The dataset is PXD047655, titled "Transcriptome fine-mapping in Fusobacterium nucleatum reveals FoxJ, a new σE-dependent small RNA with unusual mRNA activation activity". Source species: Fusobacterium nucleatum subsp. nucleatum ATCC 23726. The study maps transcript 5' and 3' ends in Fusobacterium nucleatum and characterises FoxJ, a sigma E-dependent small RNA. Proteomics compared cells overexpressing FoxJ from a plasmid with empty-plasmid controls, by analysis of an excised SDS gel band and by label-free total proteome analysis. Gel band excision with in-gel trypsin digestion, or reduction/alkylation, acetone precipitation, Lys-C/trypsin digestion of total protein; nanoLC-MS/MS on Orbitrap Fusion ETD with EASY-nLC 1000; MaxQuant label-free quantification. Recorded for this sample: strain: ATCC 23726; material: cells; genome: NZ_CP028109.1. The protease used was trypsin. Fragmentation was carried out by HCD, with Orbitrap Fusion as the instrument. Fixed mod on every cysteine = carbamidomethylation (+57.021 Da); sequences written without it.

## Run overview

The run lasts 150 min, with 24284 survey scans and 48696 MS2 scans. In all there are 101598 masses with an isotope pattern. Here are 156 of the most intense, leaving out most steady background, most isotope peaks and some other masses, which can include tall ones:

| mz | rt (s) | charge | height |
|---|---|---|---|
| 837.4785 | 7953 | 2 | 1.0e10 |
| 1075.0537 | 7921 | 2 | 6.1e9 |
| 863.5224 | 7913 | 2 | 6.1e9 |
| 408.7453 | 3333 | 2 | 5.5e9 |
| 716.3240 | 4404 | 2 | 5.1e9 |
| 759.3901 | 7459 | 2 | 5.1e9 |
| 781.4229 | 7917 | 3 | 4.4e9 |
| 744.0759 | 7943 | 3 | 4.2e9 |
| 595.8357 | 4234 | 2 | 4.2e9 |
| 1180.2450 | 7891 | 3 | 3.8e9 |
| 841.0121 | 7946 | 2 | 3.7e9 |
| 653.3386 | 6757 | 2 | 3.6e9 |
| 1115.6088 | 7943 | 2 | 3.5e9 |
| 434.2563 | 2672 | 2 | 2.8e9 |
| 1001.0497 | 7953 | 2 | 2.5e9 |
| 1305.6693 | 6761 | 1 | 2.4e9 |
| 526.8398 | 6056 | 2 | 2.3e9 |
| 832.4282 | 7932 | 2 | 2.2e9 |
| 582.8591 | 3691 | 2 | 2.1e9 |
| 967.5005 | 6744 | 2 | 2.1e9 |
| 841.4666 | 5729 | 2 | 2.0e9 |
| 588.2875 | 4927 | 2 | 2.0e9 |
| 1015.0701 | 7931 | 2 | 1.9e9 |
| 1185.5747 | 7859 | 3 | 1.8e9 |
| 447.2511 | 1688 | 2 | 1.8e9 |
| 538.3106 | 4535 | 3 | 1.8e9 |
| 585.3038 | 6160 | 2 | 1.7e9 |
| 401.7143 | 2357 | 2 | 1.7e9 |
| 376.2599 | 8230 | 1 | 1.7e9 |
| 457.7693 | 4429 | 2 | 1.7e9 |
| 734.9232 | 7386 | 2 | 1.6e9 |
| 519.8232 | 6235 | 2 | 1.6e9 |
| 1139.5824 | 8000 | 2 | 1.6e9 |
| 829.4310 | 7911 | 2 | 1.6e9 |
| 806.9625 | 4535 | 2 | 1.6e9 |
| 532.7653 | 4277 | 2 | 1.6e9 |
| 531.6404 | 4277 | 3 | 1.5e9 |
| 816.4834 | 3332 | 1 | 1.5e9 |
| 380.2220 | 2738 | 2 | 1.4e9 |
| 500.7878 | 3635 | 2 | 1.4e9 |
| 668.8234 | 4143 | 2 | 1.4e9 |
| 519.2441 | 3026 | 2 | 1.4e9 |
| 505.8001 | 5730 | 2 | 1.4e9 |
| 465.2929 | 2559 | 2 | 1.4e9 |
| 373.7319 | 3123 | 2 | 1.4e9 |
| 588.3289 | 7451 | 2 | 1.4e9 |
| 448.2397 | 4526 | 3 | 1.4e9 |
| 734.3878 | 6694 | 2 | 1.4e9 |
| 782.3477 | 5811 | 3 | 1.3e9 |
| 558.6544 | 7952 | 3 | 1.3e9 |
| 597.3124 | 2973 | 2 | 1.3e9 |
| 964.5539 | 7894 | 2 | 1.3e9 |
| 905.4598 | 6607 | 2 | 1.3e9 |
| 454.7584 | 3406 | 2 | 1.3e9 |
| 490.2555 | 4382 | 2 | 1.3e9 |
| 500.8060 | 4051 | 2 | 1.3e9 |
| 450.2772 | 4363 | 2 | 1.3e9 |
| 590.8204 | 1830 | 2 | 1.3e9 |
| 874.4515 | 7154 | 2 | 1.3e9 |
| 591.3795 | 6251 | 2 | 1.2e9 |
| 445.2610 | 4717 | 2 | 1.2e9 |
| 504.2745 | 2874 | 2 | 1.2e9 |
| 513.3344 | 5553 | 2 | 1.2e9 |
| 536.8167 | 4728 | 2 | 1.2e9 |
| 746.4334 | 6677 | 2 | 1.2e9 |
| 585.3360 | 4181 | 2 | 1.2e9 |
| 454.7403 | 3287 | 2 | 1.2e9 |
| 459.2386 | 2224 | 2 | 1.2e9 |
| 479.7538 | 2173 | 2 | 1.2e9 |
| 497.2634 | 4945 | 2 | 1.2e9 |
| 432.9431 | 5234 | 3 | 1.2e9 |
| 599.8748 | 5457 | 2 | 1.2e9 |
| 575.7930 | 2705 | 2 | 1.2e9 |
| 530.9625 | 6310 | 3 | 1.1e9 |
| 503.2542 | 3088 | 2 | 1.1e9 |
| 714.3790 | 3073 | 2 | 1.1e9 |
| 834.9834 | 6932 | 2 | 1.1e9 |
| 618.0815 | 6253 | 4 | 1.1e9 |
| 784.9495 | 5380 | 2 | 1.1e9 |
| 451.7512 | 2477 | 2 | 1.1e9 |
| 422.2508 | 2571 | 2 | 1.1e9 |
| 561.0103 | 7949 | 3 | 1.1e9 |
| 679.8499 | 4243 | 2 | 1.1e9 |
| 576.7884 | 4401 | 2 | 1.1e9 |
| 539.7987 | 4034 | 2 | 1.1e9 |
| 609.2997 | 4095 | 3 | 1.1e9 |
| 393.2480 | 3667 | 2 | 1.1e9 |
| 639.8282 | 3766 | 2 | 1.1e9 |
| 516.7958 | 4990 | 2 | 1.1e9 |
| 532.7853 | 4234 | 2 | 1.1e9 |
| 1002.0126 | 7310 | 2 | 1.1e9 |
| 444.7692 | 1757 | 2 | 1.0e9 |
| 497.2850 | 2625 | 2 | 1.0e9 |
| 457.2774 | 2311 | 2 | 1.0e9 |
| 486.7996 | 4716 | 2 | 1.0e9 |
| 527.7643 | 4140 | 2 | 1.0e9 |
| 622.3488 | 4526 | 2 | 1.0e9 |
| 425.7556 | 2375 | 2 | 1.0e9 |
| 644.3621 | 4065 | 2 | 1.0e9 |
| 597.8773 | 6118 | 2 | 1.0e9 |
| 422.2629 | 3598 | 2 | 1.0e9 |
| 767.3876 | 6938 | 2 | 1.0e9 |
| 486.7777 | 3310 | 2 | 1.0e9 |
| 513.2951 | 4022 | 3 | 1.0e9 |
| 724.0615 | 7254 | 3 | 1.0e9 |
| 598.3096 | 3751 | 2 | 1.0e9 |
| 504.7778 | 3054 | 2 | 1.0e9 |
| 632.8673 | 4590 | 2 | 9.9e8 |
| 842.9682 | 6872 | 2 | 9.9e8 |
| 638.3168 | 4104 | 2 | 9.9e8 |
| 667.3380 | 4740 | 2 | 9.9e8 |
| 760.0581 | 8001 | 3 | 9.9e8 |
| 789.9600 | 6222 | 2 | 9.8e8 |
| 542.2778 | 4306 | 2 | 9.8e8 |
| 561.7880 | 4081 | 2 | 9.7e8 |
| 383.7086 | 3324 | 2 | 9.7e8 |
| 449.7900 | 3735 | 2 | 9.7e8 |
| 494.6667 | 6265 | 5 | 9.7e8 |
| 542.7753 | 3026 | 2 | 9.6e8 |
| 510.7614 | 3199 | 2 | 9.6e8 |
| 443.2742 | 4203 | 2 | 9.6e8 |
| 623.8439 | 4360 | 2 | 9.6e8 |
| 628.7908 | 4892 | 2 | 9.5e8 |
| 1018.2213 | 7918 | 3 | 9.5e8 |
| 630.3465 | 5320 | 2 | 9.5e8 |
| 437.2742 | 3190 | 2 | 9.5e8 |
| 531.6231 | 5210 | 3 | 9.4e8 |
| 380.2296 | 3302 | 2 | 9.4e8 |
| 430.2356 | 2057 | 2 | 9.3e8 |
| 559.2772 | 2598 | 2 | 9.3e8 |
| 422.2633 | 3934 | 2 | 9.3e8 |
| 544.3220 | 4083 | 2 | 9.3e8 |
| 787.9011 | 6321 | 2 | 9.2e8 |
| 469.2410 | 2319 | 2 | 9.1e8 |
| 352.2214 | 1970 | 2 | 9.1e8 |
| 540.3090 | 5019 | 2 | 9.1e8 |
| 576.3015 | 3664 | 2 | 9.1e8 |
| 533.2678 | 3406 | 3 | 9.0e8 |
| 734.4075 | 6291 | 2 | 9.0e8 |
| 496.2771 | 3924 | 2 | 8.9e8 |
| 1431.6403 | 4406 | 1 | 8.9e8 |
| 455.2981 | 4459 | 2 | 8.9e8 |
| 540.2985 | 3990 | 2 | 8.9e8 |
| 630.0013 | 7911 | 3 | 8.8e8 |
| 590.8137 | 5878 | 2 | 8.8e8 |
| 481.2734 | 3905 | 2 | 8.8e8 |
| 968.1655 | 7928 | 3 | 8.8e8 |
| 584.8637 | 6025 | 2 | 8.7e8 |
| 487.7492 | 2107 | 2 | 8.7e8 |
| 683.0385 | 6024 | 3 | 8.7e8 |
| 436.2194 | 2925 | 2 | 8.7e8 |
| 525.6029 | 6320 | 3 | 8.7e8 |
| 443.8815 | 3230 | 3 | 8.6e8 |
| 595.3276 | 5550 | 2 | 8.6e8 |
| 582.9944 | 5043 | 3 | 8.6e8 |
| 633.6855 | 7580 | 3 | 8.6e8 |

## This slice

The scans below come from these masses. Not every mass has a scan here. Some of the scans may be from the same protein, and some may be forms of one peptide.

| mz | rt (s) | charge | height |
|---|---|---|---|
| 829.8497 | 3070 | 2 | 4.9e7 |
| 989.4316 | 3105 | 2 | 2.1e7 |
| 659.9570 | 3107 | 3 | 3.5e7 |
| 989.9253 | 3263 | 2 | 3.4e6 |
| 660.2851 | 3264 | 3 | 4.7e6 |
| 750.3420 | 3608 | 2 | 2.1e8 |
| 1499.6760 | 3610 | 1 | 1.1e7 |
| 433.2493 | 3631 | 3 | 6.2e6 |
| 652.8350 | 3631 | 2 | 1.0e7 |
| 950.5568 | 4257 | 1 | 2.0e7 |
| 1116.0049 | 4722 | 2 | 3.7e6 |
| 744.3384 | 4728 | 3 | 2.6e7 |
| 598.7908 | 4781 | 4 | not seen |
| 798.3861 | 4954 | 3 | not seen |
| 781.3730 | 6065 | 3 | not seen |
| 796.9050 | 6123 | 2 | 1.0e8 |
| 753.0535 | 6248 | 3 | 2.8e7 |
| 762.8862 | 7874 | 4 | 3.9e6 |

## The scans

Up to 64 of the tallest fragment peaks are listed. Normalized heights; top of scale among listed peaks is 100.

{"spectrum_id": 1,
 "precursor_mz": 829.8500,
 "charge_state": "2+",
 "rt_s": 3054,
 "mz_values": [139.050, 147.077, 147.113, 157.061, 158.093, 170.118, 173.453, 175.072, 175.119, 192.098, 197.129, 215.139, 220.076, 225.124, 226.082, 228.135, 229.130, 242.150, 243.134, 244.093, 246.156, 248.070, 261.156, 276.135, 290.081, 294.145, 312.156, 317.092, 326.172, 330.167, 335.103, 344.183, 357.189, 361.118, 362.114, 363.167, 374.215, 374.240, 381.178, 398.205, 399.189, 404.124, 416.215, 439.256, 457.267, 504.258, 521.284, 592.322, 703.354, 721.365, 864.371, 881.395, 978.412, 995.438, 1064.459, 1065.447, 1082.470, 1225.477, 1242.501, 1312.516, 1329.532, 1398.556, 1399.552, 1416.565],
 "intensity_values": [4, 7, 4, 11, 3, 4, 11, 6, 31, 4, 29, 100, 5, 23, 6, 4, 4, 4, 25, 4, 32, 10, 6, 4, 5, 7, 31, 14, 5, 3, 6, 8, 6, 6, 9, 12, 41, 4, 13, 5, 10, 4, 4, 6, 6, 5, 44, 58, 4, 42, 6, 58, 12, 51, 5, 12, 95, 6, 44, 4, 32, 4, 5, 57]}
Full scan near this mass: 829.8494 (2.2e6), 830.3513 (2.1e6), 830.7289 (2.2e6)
Rank 1: EISSCSNCEAFQAR
Certainty: near certain
From: Serine--tRNA ligase (serS, Q8RH11)
Matched peaks: 215.139 -> a2+ | 1082.470 -> y9+ | 881.395 -> y7+ | 592.322 -> y5+ | 1416.565 -> y12+ | 995.438 -> y8+ | 521.284 -> y4+ | 1242.501 -> y10+ | 721.365 -> y6+ | 374.215 -> y3+ | 1329.532 -> y11+ | 246.156 -> y2+ | 312.156 -> b3-H2O+ | 175.119 -> y1+ | 243.134 -> b2+ | 225.124 -> b2-H2O+ | 317.092 -> int. SSC-H2O | 978.412 -> y8-NH3+ | 1065.447 -> y9-NH3+ | 157.061 -> int. SS-H2O | 248.070 -> int. SC | 399.189 -> b4-H2O+ | 362.114 -> int. CSN | 147.077 -> int. SS-CO | 175.072 -> int. SS | 357.189 -> y3-NH3+ | 864.371 -> y7-NH3+ | 361.118 -> int. CEA | 1225.477 -> y10-NH3+ | 335.103 -> int. SSC | 220.076 -> int. SC-CO | 504.258 -> y4-NH3+ | 1064.459 -> y9-H2O+ | 1399.552 -> y12-H2O+ 13C | 290.081 -> int. CE | 1312.516 -> y11-NH3+ | 1398.556 -> y12-H2O+ | 703.354 -> y6-H2O+ | 276.135 -> int. FQ | 229.130 -> y2-NH3+ | 404.124 -> int. NCE | 330.167 -> b3+ | 158.093 -> y1-NH3+

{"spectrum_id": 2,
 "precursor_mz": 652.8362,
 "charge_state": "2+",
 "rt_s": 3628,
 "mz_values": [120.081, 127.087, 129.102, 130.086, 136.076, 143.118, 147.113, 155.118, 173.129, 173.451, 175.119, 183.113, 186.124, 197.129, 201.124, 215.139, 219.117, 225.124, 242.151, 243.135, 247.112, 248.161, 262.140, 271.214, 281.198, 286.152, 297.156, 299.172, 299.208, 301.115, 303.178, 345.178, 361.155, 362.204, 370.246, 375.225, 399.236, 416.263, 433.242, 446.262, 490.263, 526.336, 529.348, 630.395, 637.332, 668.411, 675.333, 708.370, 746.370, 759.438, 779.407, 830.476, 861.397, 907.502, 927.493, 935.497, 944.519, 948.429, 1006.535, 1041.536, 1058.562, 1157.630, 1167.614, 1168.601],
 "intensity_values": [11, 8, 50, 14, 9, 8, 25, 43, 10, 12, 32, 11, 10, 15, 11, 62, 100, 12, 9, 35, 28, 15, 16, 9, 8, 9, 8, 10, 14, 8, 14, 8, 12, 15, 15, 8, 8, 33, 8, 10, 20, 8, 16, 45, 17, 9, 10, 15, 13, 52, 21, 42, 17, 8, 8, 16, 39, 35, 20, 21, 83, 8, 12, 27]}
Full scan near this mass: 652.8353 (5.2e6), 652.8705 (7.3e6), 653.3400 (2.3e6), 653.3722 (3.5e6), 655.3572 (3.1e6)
Rank 1: M(ox)VNNAETILQR
Certainty: near certain
From: Serine--tRNA ligase (serS, Q8RH11)
Matched peaks: 219.117 -> a2+ | 1058.562 -> y9+ | 215.139 -> int. TI | 759.438 -> y6+ | 630.395 -> y5+ | 830.476 -> y7+ | 944.519 -> y8+ | 416.263 -> y3+ | 175.119 -> y1+ | 247.112 -> b2+ | 1041.536 -> y9-NH3+ | 529.348 -> y4+ | 197.129 -> int. TI-H2O | 303.178 -> y2+ | 361.155 -> b3+ | 183.113 -> b2-CH4SO+ | 286.152 -> y2-NH3+ | 242.151 -> int. LQ | 399.236 -> y3-NH3+ | 927.493 -> y8-NH3+ | 1157.630 -> y10+ | 297.156 -> b3-CH4SO+
Apparently also in the isolation window: KGIAGVAAFGANTK (2+, m/z 652.87): 147.113 -> y1+ | 186.124 -> b2+ | 248.161 -> y2+ | 299.208 -> b3+ | 362.204 -> y3+ | 370.246 -> b4+ | 433.242 -> y4+ | 490.263 -> y5+ | 526.336 -> b6+ | 637.332 -> y6+ | 668.411 -> b8+ | 708.370 -> y7+ | 779.407 -> y8+ | 935.497 -> y10+ | 1006.535 -> y11+

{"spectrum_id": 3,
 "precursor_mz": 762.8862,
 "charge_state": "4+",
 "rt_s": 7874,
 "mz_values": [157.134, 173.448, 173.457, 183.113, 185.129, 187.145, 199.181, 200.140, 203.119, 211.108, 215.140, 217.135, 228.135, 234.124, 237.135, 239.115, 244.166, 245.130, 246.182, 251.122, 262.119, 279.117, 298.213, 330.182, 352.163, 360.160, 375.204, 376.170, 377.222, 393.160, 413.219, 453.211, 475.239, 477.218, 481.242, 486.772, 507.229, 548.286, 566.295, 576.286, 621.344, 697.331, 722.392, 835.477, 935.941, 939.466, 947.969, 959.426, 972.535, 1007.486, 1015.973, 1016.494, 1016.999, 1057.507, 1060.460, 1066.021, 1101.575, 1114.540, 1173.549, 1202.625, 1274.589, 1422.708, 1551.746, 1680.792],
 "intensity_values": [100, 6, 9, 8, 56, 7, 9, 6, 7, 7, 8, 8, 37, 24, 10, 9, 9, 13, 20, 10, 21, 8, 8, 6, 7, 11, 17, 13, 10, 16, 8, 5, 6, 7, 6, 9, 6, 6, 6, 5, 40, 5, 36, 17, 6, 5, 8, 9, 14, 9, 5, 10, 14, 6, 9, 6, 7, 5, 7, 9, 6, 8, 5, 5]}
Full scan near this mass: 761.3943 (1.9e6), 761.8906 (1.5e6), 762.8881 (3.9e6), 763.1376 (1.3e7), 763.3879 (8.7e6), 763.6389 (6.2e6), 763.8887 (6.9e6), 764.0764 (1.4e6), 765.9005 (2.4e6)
Rank 1: AIINFMLDVHTLEEGYTEHITPFMVK
Certainty: toss-up
Could also be: ALINFMLDVHTLEEGYTEHITPFMVK (toss-up)
From: Serine--tRNA ligase (serS, Q8RH11)
Matched peaks under the best match: 157.134 -> a2+ | 185.129 -> b2+ | 621.344 -> y5+ | 228.135 -> int. IN | 722.392 -> y6+ | 234.124 -> int. NF-CO | 262.119 -> int. NF | 246.182 -> y2+ | 375.204 -> int. INF | 835.477 -> y7+ | 393.160 -> int. NFM | 1016.999 -> y17++ 13C | 972.535 -> y8+ | 245.130 -> int. PF | 376.170 -> int. PFM | 360.160 -> int. MLD | 377.222 -> y3+ | 1016.494 -> y17++ | 237.135 -> int. VH | 251.122 -> int. FM-CO | 239.115 -> int. HT | 486.772 -> y8++ | 1007.486 -> y17-H2O++ | 1202.625 -> y10+ | 947.969 -> y16++ | 279.117 -> int. FM | 217.135 -> int. PF-CO | 1422.708 -> y12+ | 298.213 -> b3+ | 215.140 -> int. TL | 1101.575 -> y9+ | 352.163 -> int. DVH | 187.145 -> int. TL-CO | 477.218 -> int. TPFM | 481.242 -> int. HTLE | 200.140 -> int. IN-CO | 475.239 -> int. PFMV | 507.229 -> int. FMLD | 1680.792 -> y14+ | 1114.540 -> y19-H2O++ | 1551.746 -> y13+ | 453.211 -> int. DVHT

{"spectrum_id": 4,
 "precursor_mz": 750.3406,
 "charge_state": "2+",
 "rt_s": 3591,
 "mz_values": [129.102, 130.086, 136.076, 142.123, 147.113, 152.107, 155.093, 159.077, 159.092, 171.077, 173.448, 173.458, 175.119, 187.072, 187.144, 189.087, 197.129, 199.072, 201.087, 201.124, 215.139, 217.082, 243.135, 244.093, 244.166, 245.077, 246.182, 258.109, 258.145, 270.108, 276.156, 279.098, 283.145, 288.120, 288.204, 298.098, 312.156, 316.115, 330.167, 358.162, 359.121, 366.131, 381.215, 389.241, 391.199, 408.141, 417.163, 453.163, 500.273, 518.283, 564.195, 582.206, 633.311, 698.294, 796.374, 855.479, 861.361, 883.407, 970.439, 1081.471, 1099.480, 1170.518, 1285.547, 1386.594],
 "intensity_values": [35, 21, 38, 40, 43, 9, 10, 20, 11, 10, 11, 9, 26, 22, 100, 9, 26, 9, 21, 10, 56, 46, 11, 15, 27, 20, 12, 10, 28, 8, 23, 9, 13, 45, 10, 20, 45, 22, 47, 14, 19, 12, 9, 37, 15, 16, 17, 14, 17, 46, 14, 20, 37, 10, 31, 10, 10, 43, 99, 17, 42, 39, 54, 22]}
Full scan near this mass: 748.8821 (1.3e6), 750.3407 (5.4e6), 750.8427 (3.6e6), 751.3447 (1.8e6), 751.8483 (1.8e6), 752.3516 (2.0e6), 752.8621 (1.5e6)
Rank 1: ITDAESSYDELEK
Certainty: near certain
From: Serine--tRNA ligase (serS, Q8RH11)
Matched peaks: 187.144 -> a2+ | 970.439 -> y8+ | 215.139 -> b2+ | 1285.547 -> y11+ | 330.167 -> b3+ | 518.283 -> y4+ | 217.082 -> int. TD | 288.120 -> int. TDA | 312.156 -> b3-H2O+ | 883.407 -> y7+ | 147.113 -> y1+ | 1099.480 -> y9+ | 1170.518 -> y10+ | 136.076 -> imm(Y) | 389.241 -> y3+ | 633.311 -> y5+ | 129.102 -> y1-H2O+ | 796.374 -> y6+ | 258.145 -> y2-H2O+ | 197.129 -> b2-H2O+ | 276.156 -> y2+ | 316.115 -> int. DAE | 187.072 -> int. DA | 1386.594 -> y12+ | 201.087 -> int. AE | 130.086 -> y1-NH3+ | 245.077 -> int. DE | 159.077 -> int. DA-CO | 417.163 -> int. TDAE | 500.273 -> y4-H2O+ | 1081.471 -> y9-H2O+ | 408.141 -> int. YDE | 358.162 -> int. DEL | 453.163 -> int. SSYD | 366.131 -> int. SYD | 243.135 -> int. EL | 189.087 -> int. TD-CO | 279.098 -> int. YD | 199.072 -> int. TD-H2O | 270.108 -> int. TDA-H2O

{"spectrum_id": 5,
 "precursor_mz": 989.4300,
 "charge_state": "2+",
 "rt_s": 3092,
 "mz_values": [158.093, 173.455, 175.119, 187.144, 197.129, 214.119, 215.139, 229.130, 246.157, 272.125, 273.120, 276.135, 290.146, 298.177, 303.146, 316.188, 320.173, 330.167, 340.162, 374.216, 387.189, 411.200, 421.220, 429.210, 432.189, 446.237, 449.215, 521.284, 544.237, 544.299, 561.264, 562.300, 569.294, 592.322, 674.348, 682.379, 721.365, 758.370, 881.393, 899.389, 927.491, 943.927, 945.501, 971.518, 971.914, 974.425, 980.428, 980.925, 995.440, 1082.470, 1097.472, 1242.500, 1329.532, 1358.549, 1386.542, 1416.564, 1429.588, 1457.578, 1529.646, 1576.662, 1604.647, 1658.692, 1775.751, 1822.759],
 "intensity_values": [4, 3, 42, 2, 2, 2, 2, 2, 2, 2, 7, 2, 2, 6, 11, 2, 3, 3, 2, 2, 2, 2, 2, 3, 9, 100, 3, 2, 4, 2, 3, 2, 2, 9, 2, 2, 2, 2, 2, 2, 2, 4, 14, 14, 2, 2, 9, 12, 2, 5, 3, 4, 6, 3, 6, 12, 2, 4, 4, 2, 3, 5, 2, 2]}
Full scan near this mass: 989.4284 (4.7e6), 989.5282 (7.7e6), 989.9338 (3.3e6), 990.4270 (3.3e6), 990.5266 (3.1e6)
Compared with scan 1, the neutral mass is about 319.16 Da heavier. Shared peaks include scan 1's y5+, y6+, y7+, y8+, y9+, y10+, y11+ and y12+. Shifted by that mass: that scan's b2+ to 562.300 (b4+ here).
Rank 1: YREISSCSNCEAFQAR
Certainty: near certain
From: Serine--tRNA ligase (serS, Q8RH11)
Matched peaks: 175.119 -> y1+ | 980.925 -> precursor-NH3++ | 1416.564 -> y12+ | 303.146 -> b2-NH3+ | 980.428 -> precursor-H2O++ | 592.322 -> y5+ | 432.189 -> b3-NH3+ | 1386.542 -> b11+ | 1329.532 -> y11+ | 1658.692 -> y14+ | 1082.470 -> y9+ | 158.093 -> y1-NH3+ | 1529.646 -> y13+ | 1242.500 -> y10+ | 1457.578 -> b12+ | 320.173 -> b2+ | 330.167 -> int. EIS | 449.215 -> b3+ | 1604.647 -> b13+ | 1358.549 -> a11+ | 1097.472 -> b9+ | 246.157 -> y2+ | 374.216 -> y3+ | 899.389 -> y15-NH3++ | 562.300 -> b4+ | 881.393 -> y7+ | 995.440 -> y8+ | 1576.662 -> a13+ | 521.284 -> y4+ | 1429.588 -> a12+ | 229.130 -> y2-NH3+ | 421.220 -> a3+ | 276.135 -> int. FQ | 721.365 -> y6+

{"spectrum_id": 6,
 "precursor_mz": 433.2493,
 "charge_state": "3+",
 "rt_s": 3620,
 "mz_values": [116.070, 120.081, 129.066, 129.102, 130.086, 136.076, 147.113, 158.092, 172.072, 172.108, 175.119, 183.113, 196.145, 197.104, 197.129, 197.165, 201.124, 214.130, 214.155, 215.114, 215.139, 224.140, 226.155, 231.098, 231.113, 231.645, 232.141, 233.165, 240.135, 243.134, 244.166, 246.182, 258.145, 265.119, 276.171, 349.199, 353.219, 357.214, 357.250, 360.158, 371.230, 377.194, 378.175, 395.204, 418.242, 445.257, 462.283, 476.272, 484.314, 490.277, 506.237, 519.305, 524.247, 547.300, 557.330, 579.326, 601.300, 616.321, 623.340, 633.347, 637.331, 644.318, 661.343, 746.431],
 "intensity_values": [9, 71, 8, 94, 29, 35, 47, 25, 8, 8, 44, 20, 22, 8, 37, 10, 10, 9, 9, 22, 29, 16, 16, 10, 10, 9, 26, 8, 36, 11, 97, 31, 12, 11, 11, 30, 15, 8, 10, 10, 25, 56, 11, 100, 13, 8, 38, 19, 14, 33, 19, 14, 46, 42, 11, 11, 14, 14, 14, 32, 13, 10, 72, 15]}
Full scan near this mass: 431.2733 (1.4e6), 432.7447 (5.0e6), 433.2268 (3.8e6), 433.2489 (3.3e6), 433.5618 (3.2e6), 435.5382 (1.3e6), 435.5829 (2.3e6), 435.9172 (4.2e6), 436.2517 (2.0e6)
Rank 1: KEILEQAELPK
Certainty: near certain
From: Serine--tRNA ligase (serS, Q8RH11)
Matched peaks: 244.166 -> y2+ | 129.102 -> y1-H2O+ | 147.113 -> y1+ | 240.135 -> b2-H2O+ | 130.086 -> y1-NH3+ | 371.230 -> b3+ | 226.155 -> y2-H2O+ | 353.219 -> b3-H2O+ | 484.314 -> b4+ | 258.145 -> b2+ | 557.330 -> y5+ | 357.250 -> y3+
Apparently also in the isolation window: RGYIGNLEYGR (3+, m/z 433.23): 175.119 -> y1+ | 214.130 -> b2+ | 232.141 -> y2+ | 377.194 -> b3+ | 395.204 -> y3+ | 490.277 -> b4+ | 524.247 -> y4+ | 547.300 -> b5+ | 637.331 -> y5+ | 661.343 -> b6+

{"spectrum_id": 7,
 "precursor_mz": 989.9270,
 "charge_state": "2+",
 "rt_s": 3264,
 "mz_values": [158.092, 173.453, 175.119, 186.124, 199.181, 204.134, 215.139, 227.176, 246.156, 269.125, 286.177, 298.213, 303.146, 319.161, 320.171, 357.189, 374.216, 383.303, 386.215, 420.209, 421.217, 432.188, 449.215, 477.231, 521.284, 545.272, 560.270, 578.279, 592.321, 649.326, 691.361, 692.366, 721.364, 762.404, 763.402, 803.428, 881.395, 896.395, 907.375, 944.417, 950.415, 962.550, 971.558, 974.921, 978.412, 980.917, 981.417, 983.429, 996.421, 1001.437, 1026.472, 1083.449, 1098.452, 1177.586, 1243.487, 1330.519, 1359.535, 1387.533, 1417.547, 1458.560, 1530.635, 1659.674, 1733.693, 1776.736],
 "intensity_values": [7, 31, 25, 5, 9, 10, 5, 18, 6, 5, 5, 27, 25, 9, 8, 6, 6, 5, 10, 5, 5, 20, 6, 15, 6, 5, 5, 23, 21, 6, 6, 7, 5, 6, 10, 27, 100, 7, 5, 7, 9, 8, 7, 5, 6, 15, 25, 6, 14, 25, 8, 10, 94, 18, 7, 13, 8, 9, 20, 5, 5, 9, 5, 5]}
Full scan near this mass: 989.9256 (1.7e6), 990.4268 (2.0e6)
Relative to scan 5, the neutral mass is about 0.99 Da heavier. Recurring here: scan 5's b3+, y1+, y2+, y3+, y4+, y5+, y6+ and y7+. Shifted by that mass: that scan's b9+ to 1098.452, b11+ to 1387.533, b12+ to 1458.560, y8+ to 996.421, y9+ to 1083.449.
Rank 1: YREISSCSN(deam)CEAFQAR
Certainty: near certain
From: Serine--tRNA ligase (serS, Q8RH11)
Matched peaks: 881.395 -> y7+ | 1098.452 -> b9+ | 981.417 -> precursor-NH3++ | 175.119 -> y1+ | 303.146 -> b2-NH3+ | 592.321 -> y5+ | 432.188 -> b3-NH3+ | 1417.547 -> y12+ | 980.917 -> precursor-H2O++ | 996.421 -> y8+ | 1330.519 -> y11+ | 1083.449 -> y9+ | 1659.674 -> y14+ | 1387.533 -> b11+ | 320.171 -> b2+ | 1359.535 -> a11+ | 158.092 -> y1-NH3+ | 896.395 -> b7+ | 1243.487 -> y10+ | 246.156 -> y2+ | 374.216 -> y3+ | 978.412 -> y8-H2O+ | 449.215 -> b3+ | 649.326 -> b5+ | 521.284 -> y4+ | 357.189 -> y3-NH3+ | 983.429 -> b8+ | 421.217 -> a3+ | 1530.635 -> y13+ | 1458.560 -> b12+ | 545.272 -> b4-NH3+ | 1733.693 -> b14+ | 721.364 -> y6+

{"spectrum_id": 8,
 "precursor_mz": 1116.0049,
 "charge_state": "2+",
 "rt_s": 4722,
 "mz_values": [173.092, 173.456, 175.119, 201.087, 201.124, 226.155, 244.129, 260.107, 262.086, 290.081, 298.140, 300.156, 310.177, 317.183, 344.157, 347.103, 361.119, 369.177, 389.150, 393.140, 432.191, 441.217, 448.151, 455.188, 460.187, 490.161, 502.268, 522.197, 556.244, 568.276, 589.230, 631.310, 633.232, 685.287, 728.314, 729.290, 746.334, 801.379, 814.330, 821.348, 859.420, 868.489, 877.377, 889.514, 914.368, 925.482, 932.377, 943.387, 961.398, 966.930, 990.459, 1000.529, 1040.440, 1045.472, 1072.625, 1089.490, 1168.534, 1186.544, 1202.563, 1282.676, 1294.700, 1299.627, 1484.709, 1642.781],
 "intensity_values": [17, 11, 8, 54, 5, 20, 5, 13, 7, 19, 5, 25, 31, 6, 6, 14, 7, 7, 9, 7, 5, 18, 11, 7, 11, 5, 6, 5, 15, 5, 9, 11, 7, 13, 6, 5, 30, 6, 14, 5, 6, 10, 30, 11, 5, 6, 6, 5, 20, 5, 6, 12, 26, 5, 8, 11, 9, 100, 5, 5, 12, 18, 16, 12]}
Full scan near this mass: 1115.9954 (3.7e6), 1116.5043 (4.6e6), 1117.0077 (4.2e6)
Rank 1: AEVCEGTGQLPKFEEDMYK
Certainty: near certain
From: Serine--tRNA ligase (serS, Q8RH11)
Matched peaks: 1186.544 -> y9+ | 201.087 -> b2+ | 310.177 -> y2+ | 746.334 -> int. PKFEED | 300.156 -> b3+ | 961.398 -> y7+ | 226.155 -> int. PK | 290.081 -> int. CE | 441.217 -> y3+ | 1299.627 -> y10+ | 173.092 -> a2+ | 1484.709 -> y12+ | 556.244 -> y4+ | 347.103 -> int. CEG | 814.330 -> y6+ | 260.107 -> int. VC | 685.287 -> y5+ | 1642.781 -> y14+ | 460.187 -> b4+ | 631.310 -> int. PKFEE | 1089.490 -> y8+ | 448.151 -> int. CEGT | 389.150 -> int. EVC | 1168.534 -> y9-H2O+ | 589.230 -> b5+ | 262.086 -> int. CE-CO | 502.268 -> int. PKFE | 344.157 -> int. GTGQ | 932.377 -> b9+ | 943.387 -> y7-H2O+ | 1045.472 -> b10+ | 914.368 -> b9-H2O+ | 729.290 -> b7-H2O+ | 432.191 -> a4+

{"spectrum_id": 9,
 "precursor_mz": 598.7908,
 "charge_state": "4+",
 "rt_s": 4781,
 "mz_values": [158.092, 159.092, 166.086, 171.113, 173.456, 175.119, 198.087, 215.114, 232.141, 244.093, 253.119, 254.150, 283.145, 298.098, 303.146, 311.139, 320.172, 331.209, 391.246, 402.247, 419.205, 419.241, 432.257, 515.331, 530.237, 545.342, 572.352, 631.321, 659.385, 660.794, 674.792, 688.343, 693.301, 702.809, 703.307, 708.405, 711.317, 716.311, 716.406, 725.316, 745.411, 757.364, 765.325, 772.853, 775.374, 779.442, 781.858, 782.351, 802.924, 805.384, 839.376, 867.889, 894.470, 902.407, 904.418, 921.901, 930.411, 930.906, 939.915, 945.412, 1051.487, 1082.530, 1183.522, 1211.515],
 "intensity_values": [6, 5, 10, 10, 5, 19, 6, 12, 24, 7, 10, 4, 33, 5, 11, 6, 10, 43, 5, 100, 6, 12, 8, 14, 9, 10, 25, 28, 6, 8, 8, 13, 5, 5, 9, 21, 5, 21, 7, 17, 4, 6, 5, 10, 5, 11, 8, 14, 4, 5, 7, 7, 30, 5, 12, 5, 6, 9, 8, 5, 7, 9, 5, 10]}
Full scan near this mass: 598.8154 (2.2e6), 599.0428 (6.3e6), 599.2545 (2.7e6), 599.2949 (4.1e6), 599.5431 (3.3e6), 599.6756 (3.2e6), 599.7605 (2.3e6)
Rank 1: YRVPN(deam)GSEFCHTLNGSGLAVGR
Certainty: near certain
From: Serine--tRNA ligase (serS, Q8RH11)
Matched peaks: 402.247 -> y4+ | 331.209 -> y3+ | 631.321 -> b5+ | 572.352 -> y6+ | 232.141 -> y2+ | 716.311 -> b12-H2O++ | 175.119 -> y1+ | 725.316 -> b12++ | 515.331 -> y5+ | 688.343 -> b6+ | 419.241 -> b3+ | 904.418 -> b8+ | 215.114 -> y2-NH3+ | 303.146 -> b2-NH3+ | 171.113 -> int. GL | 320.172 -> b2+ | 1211.515 -> b10+ | 772.853 -> b13-H2O++ | 930.906 -> b17-NH3++ | 674.792 -> b11++ | 781.858 -> b13++ | 716.406 -> y8+ | 1051.487 -> b9+ | 930.411 -> b17-H2O++ | 757.364 -> b7-H2O+ | 158.092 -> y1-NH3+ | 659.385 -> y7+ | 775.374 -> b7+ | 391.246 -> a3+ | 298.098 -> int. CH | 1183.522 -> a10+

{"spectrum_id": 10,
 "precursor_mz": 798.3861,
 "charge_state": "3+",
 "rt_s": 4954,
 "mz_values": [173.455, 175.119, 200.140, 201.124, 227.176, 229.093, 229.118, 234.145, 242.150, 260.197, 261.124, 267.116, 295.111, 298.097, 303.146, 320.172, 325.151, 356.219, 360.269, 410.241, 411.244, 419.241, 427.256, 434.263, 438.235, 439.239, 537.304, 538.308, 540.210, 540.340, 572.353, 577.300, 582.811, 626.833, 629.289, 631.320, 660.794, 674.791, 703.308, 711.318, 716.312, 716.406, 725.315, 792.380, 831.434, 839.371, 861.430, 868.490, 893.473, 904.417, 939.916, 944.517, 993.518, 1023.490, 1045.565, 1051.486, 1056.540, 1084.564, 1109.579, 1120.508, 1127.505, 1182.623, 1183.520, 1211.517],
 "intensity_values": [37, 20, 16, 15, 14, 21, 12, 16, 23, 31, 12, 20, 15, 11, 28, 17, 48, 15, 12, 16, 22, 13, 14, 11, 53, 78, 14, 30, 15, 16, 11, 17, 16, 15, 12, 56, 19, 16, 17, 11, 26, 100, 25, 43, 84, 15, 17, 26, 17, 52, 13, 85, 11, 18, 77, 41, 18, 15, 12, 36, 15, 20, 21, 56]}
Rank 1: YRVPN(deam)GSEFCHTLNGSGLAVGR isolated at M+1
Certainty: toss-up
Could also be: YRVPNGSEFCHTLN(deam)GSGLAVGR isolated at M+1 (long shot)
From: Serine--tRNA ligase (serS, Q8RH11), if the peptide is right
Matched peaks under the best match: 716.406 -> y8+ | 631.320 -> b5+ | 1211.517 -> b10+ | 904.417 -> b8+ | 792.380 -> precursor-NH3+++ | 1051.486 -> b9+ | 303.146 -> b2-NH3+ | 716.312 -> b12-H2O++ | 725.315 -> b12++ | 242.150 -> int. GLA | 1183.520 -> a10+ | 175.119 -> y1+ | 1023.490 -> a9+ | 320.172 -> b2+ | 582.811 -> y12-NH3++ | 674.791 -> b11++ | 419.241 -> b3+ | 572.353 -> y6+

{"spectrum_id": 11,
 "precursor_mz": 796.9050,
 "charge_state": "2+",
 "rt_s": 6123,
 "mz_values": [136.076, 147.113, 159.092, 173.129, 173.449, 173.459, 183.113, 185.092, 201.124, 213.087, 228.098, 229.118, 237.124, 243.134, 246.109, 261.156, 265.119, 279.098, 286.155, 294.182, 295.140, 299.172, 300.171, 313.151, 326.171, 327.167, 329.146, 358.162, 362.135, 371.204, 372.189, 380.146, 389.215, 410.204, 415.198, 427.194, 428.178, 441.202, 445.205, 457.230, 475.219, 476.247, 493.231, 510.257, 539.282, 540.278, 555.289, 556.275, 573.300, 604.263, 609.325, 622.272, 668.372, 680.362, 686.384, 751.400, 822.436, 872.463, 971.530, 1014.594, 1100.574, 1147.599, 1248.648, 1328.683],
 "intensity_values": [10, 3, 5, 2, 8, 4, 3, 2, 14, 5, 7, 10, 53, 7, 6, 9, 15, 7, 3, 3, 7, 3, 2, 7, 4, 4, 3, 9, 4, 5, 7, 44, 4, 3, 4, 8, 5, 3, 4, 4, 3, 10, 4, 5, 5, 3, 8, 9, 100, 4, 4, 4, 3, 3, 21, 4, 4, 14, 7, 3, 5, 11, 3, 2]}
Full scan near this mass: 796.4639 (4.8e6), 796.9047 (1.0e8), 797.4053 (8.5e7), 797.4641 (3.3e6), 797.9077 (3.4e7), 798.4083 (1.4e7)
Rank 1: TYDLEVWLPSQNK
Certainty: near certain
From: Serine--tRNA ligase (serS, Q8RH11)
Matched peaks: 573.300 -> y5+ | 237.124 -> a2+ | 380.146 -> b3+ | 686.384 -> y6+ | 265.119 -> b2+ | 872.463 -> y7+ | 201.124 -> int. DL-CO | 136.076 -> imm(Y) | 476.247 -> y4+ | 229.118 -> int. DL | 358.162 -> int. DLE | 556.275 -> y5-NH3+ | 261.156 -> y2+ | 555.289 -> y5-H2O+ | 427.194 -> int. PSQN | 295.140 -> int. PSQ-H2O | 971.530 -> y8+ | 243.134 -> int. LE | 279.098 -> int. YD | 372.189 -> y3-NH3+ | 313.151 -> int. PSQ | 1100.574 -> y9+ | 371.204 -> y3-H2O+ | 159.092 -> imm(W) | 457.230 -> int. DLEV | 604.263 -> b5-H2O+ | 493.231 -> b4+ | 389.215 -> y3+ | 415.198 -> int. EVW | 362.135 -> b3-H2O+ | 622.272 -> b5+ | 147.113 -> y1+ | 475.219 -> b4-H2O+ | 286.155 -> int. VW | 668.372 -> y6-H2O+ | 1328.683 -> y11+ | 300.171 -> int. WL | 185.092 -> int. PS
Apparently also in the isolation window: SGTVTPDIAAAVSEFK (2+, m/z 796.91): 246.109 -> b3+ | 294.182 -> y2+ | 510.257 -> y4+ | 609.325 -> y5+ | 680.362 -> y6+ | 751.400 -> y7+ | 822.436 -> y8+ | 1147.599 -> y11+ | 1248.648 -> y12+

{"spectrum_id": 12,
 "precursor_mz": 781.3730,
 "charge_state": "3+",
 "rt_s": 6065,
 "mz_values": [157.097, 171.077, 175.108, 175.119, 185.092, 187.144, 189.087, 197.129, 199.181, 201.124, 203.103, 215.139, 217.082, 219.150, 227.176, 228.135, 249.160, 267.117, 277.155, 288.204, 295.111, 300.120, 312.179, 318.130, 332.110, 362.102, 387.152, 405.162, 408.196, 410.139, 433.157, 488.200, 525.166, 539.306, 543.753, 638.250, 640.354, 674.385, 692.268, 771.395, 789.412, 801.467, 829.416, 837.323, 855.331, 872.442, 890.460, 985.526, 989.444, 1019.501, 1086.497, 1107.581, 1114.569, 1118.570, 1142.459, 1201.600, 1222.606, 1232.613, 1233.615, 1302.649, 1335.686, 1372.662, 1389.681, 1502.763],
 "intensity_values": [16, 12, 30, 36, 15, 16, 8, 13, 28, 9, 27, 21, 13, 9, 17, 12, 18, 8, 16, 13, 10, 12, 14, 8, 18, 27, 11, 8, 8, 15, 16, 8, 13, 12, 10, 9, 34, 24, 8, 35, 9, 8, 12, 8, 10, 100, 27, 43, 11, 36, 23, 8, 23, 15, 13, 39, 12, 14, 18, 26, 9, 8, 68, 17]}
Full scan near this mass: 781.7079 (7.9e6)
Rank 1: TTDDMYLISTSEITMTNIHR
Certainty: near certain
From: Serine--tRNA ligase (serS, Q8RH11)
Matched peaks: 872.442 -> y7+ | 1389.681 -> y12+ | 985.526 -> y8+ | 1201.600 -> y10+ | 175.119 -> y1+ | 771.395 -> y6+ | 640.354 -> y5+ | 175.108 -> a2+ | 199.181 -> int. LI-CO | 362.102 -> int. DDM | 203.103 -> b2+ | 1302.649 -> y11+ | 1114.569 -> y9+ | 215.139 -> int. IT | 249.160 -> int. YL-CO | 332.110 -> int. TDD | 227.176 -> int. LI | 1502.763 -> y13+ | 187.144 -> int. IT-CO | 433.157 -> b4+ | 277.155 -> int. YL | 185.092 -> b2-H2O+ | 410.139 -> int. DMY | 312.179 -> y2+ | 525.166 -> int. DDMY | 197.129 -> int. IT-H2O | 217.082 -> int. TD | 300.120 -> b3-H2O+ | 539.306 -> y4+ | 228.135 -> int. NI | 171.077 -> int. ST-H2O | 295.111 -> int. MY | 201.124 -> int. IS | 189.087 -> int. ST | 318.130 -> b3+ | 408.196 -> int. MYL | 267.117 -> int. MY-CO | 1372.662 -> y12-NH3+ | 405.162 -> a4+

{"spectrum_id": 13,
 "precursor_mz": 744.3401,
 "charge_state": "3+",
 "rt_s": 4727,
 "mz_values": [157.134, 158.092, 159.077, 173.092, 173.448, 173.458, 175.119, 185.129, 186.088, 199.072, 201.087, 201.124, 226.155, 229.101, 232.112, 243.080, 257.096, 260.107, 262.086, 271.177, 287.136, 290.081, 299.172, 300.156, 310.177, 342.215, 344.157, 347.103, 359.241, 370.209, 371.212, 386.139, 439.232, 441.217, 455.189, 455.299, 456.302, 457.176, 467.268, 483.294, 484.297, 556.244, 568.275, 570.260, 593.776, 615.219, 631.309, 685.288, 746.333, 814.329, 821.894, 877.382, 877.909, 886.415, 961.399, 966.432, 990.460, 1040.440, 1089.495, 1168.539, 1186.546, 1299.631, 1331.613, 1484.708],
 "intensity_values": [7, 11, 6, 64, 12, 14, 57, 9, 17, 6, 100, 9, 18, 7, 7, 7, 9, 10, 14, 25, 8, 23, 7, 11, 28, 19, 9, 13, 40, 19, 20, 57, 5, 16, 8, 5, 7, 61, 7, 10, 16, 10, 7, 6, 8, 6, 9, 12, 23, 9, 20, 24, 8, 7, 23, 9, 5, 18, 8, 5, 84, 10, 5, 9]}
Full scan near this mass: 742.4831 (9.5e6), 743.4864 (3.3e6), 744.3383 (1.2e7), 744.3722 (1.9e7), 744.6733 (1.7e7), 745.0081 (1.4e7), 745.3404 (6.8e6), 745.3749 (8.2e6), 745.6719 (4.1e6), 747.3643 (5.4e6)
The same neutral mass as scan 8, at another charge and at about the same time. The peaks in common include that scan's y4+, y5+, y6+, y7+, y8+, y9+, y10+ and y12+.
Rank 1: AEVCEGTGQLPKFEEDMYK
Certainty: near certain
From: Serine--tRNA ligase (serS, Q8RH11)
Matched peaks: 201.087 -> b2+ | 1186.546 -> y9+ | 173.092 -> a2+ | 310.177 -> y2+ | 961.399 -> y7+ | 746.333 -> int. PKFEED | 821.894 -> y14++ | 441.217 -> y3+ | 347.103 -> int. CEG | 685.288 -> y5+ | 300.156 -> b3+ | 556.244 -> y4+ | 1299.631 -> y10+ | 344.157 -> int. GTGQ | 631.309 -> int. PKFEE | 1484.708 -> y12+ | 966.432 -> y16++ | 814.329 -> y6+ | 593.776 -> y9++ | 1089.495 -> y8+ | 287.136 -> int. TGQ | 877.909 -> y15-NH3++ | 886.415 -> y15++ | 299.172 -> int. GQL | 1168.539 -> y9-H2O+

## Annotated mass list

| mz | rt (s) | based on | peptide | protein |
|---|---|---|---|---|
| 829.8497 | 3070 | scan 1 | EISSCSNCEAFQAR | serS |
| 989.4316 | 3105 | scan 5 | YREISSCSNCEAFQAR | serS |
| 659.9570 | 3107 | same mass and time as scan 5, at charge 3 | YREISSCSNCEAFQAR | serS |
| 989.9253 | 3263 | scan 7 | YREISSCSN(deam)CEAFQAR | serS |
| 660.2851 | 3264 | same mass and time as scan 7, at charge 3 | YREISSCSN(deam)CEAFQAR | serS |
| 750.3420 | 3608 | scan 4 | ITDAESSYDELEK | serS |
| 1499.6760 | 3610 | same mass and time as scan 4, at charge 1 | ITDAESSYDELEK | serS |
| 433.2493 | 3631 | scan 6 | KEILEQAELPK | serS |
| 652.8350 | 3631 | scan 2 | M(ox)VNNAETILQR | serS |
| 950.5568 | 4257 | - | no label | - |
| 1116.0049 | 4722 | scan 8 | AEVCEGTGQLPKFEEDMYK | serS |
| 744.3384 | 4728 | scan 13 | AEVCEGTGQLPKFEEDMYK | serS |
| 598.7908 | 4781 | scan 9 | YRVPN(deam)GSEFCHTLNGSGLAVGR | serS |
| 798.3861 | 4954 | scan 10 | YRVPN(deam)GSEFCHTLNGSGLAVGR isolated at M+1 (only a guess) | serS, if the peptide is right |
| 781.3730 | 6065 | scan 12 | TTDDMYLISTSEITMTNIHR | serS |
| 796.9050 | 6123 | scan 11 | TYDLEVWLPSQNK | serS |
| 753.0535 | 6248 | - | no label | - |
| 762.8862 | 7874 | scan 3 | AIINFMLDVHTLEEGYTEHITPFMVK (I or L uncertain) | serS |

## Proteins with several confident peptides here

- Scans 1, 2, 3, 4, 5, 6, 7, 8, 9, 11, 12 and 13: 10 peptides of Serine--tRNA ligase (serS, Q8RH11). These scans cover residues 175-250, 287-310, 332-360 and 366-387 of its 421 residues. Scan 10 may belong here too.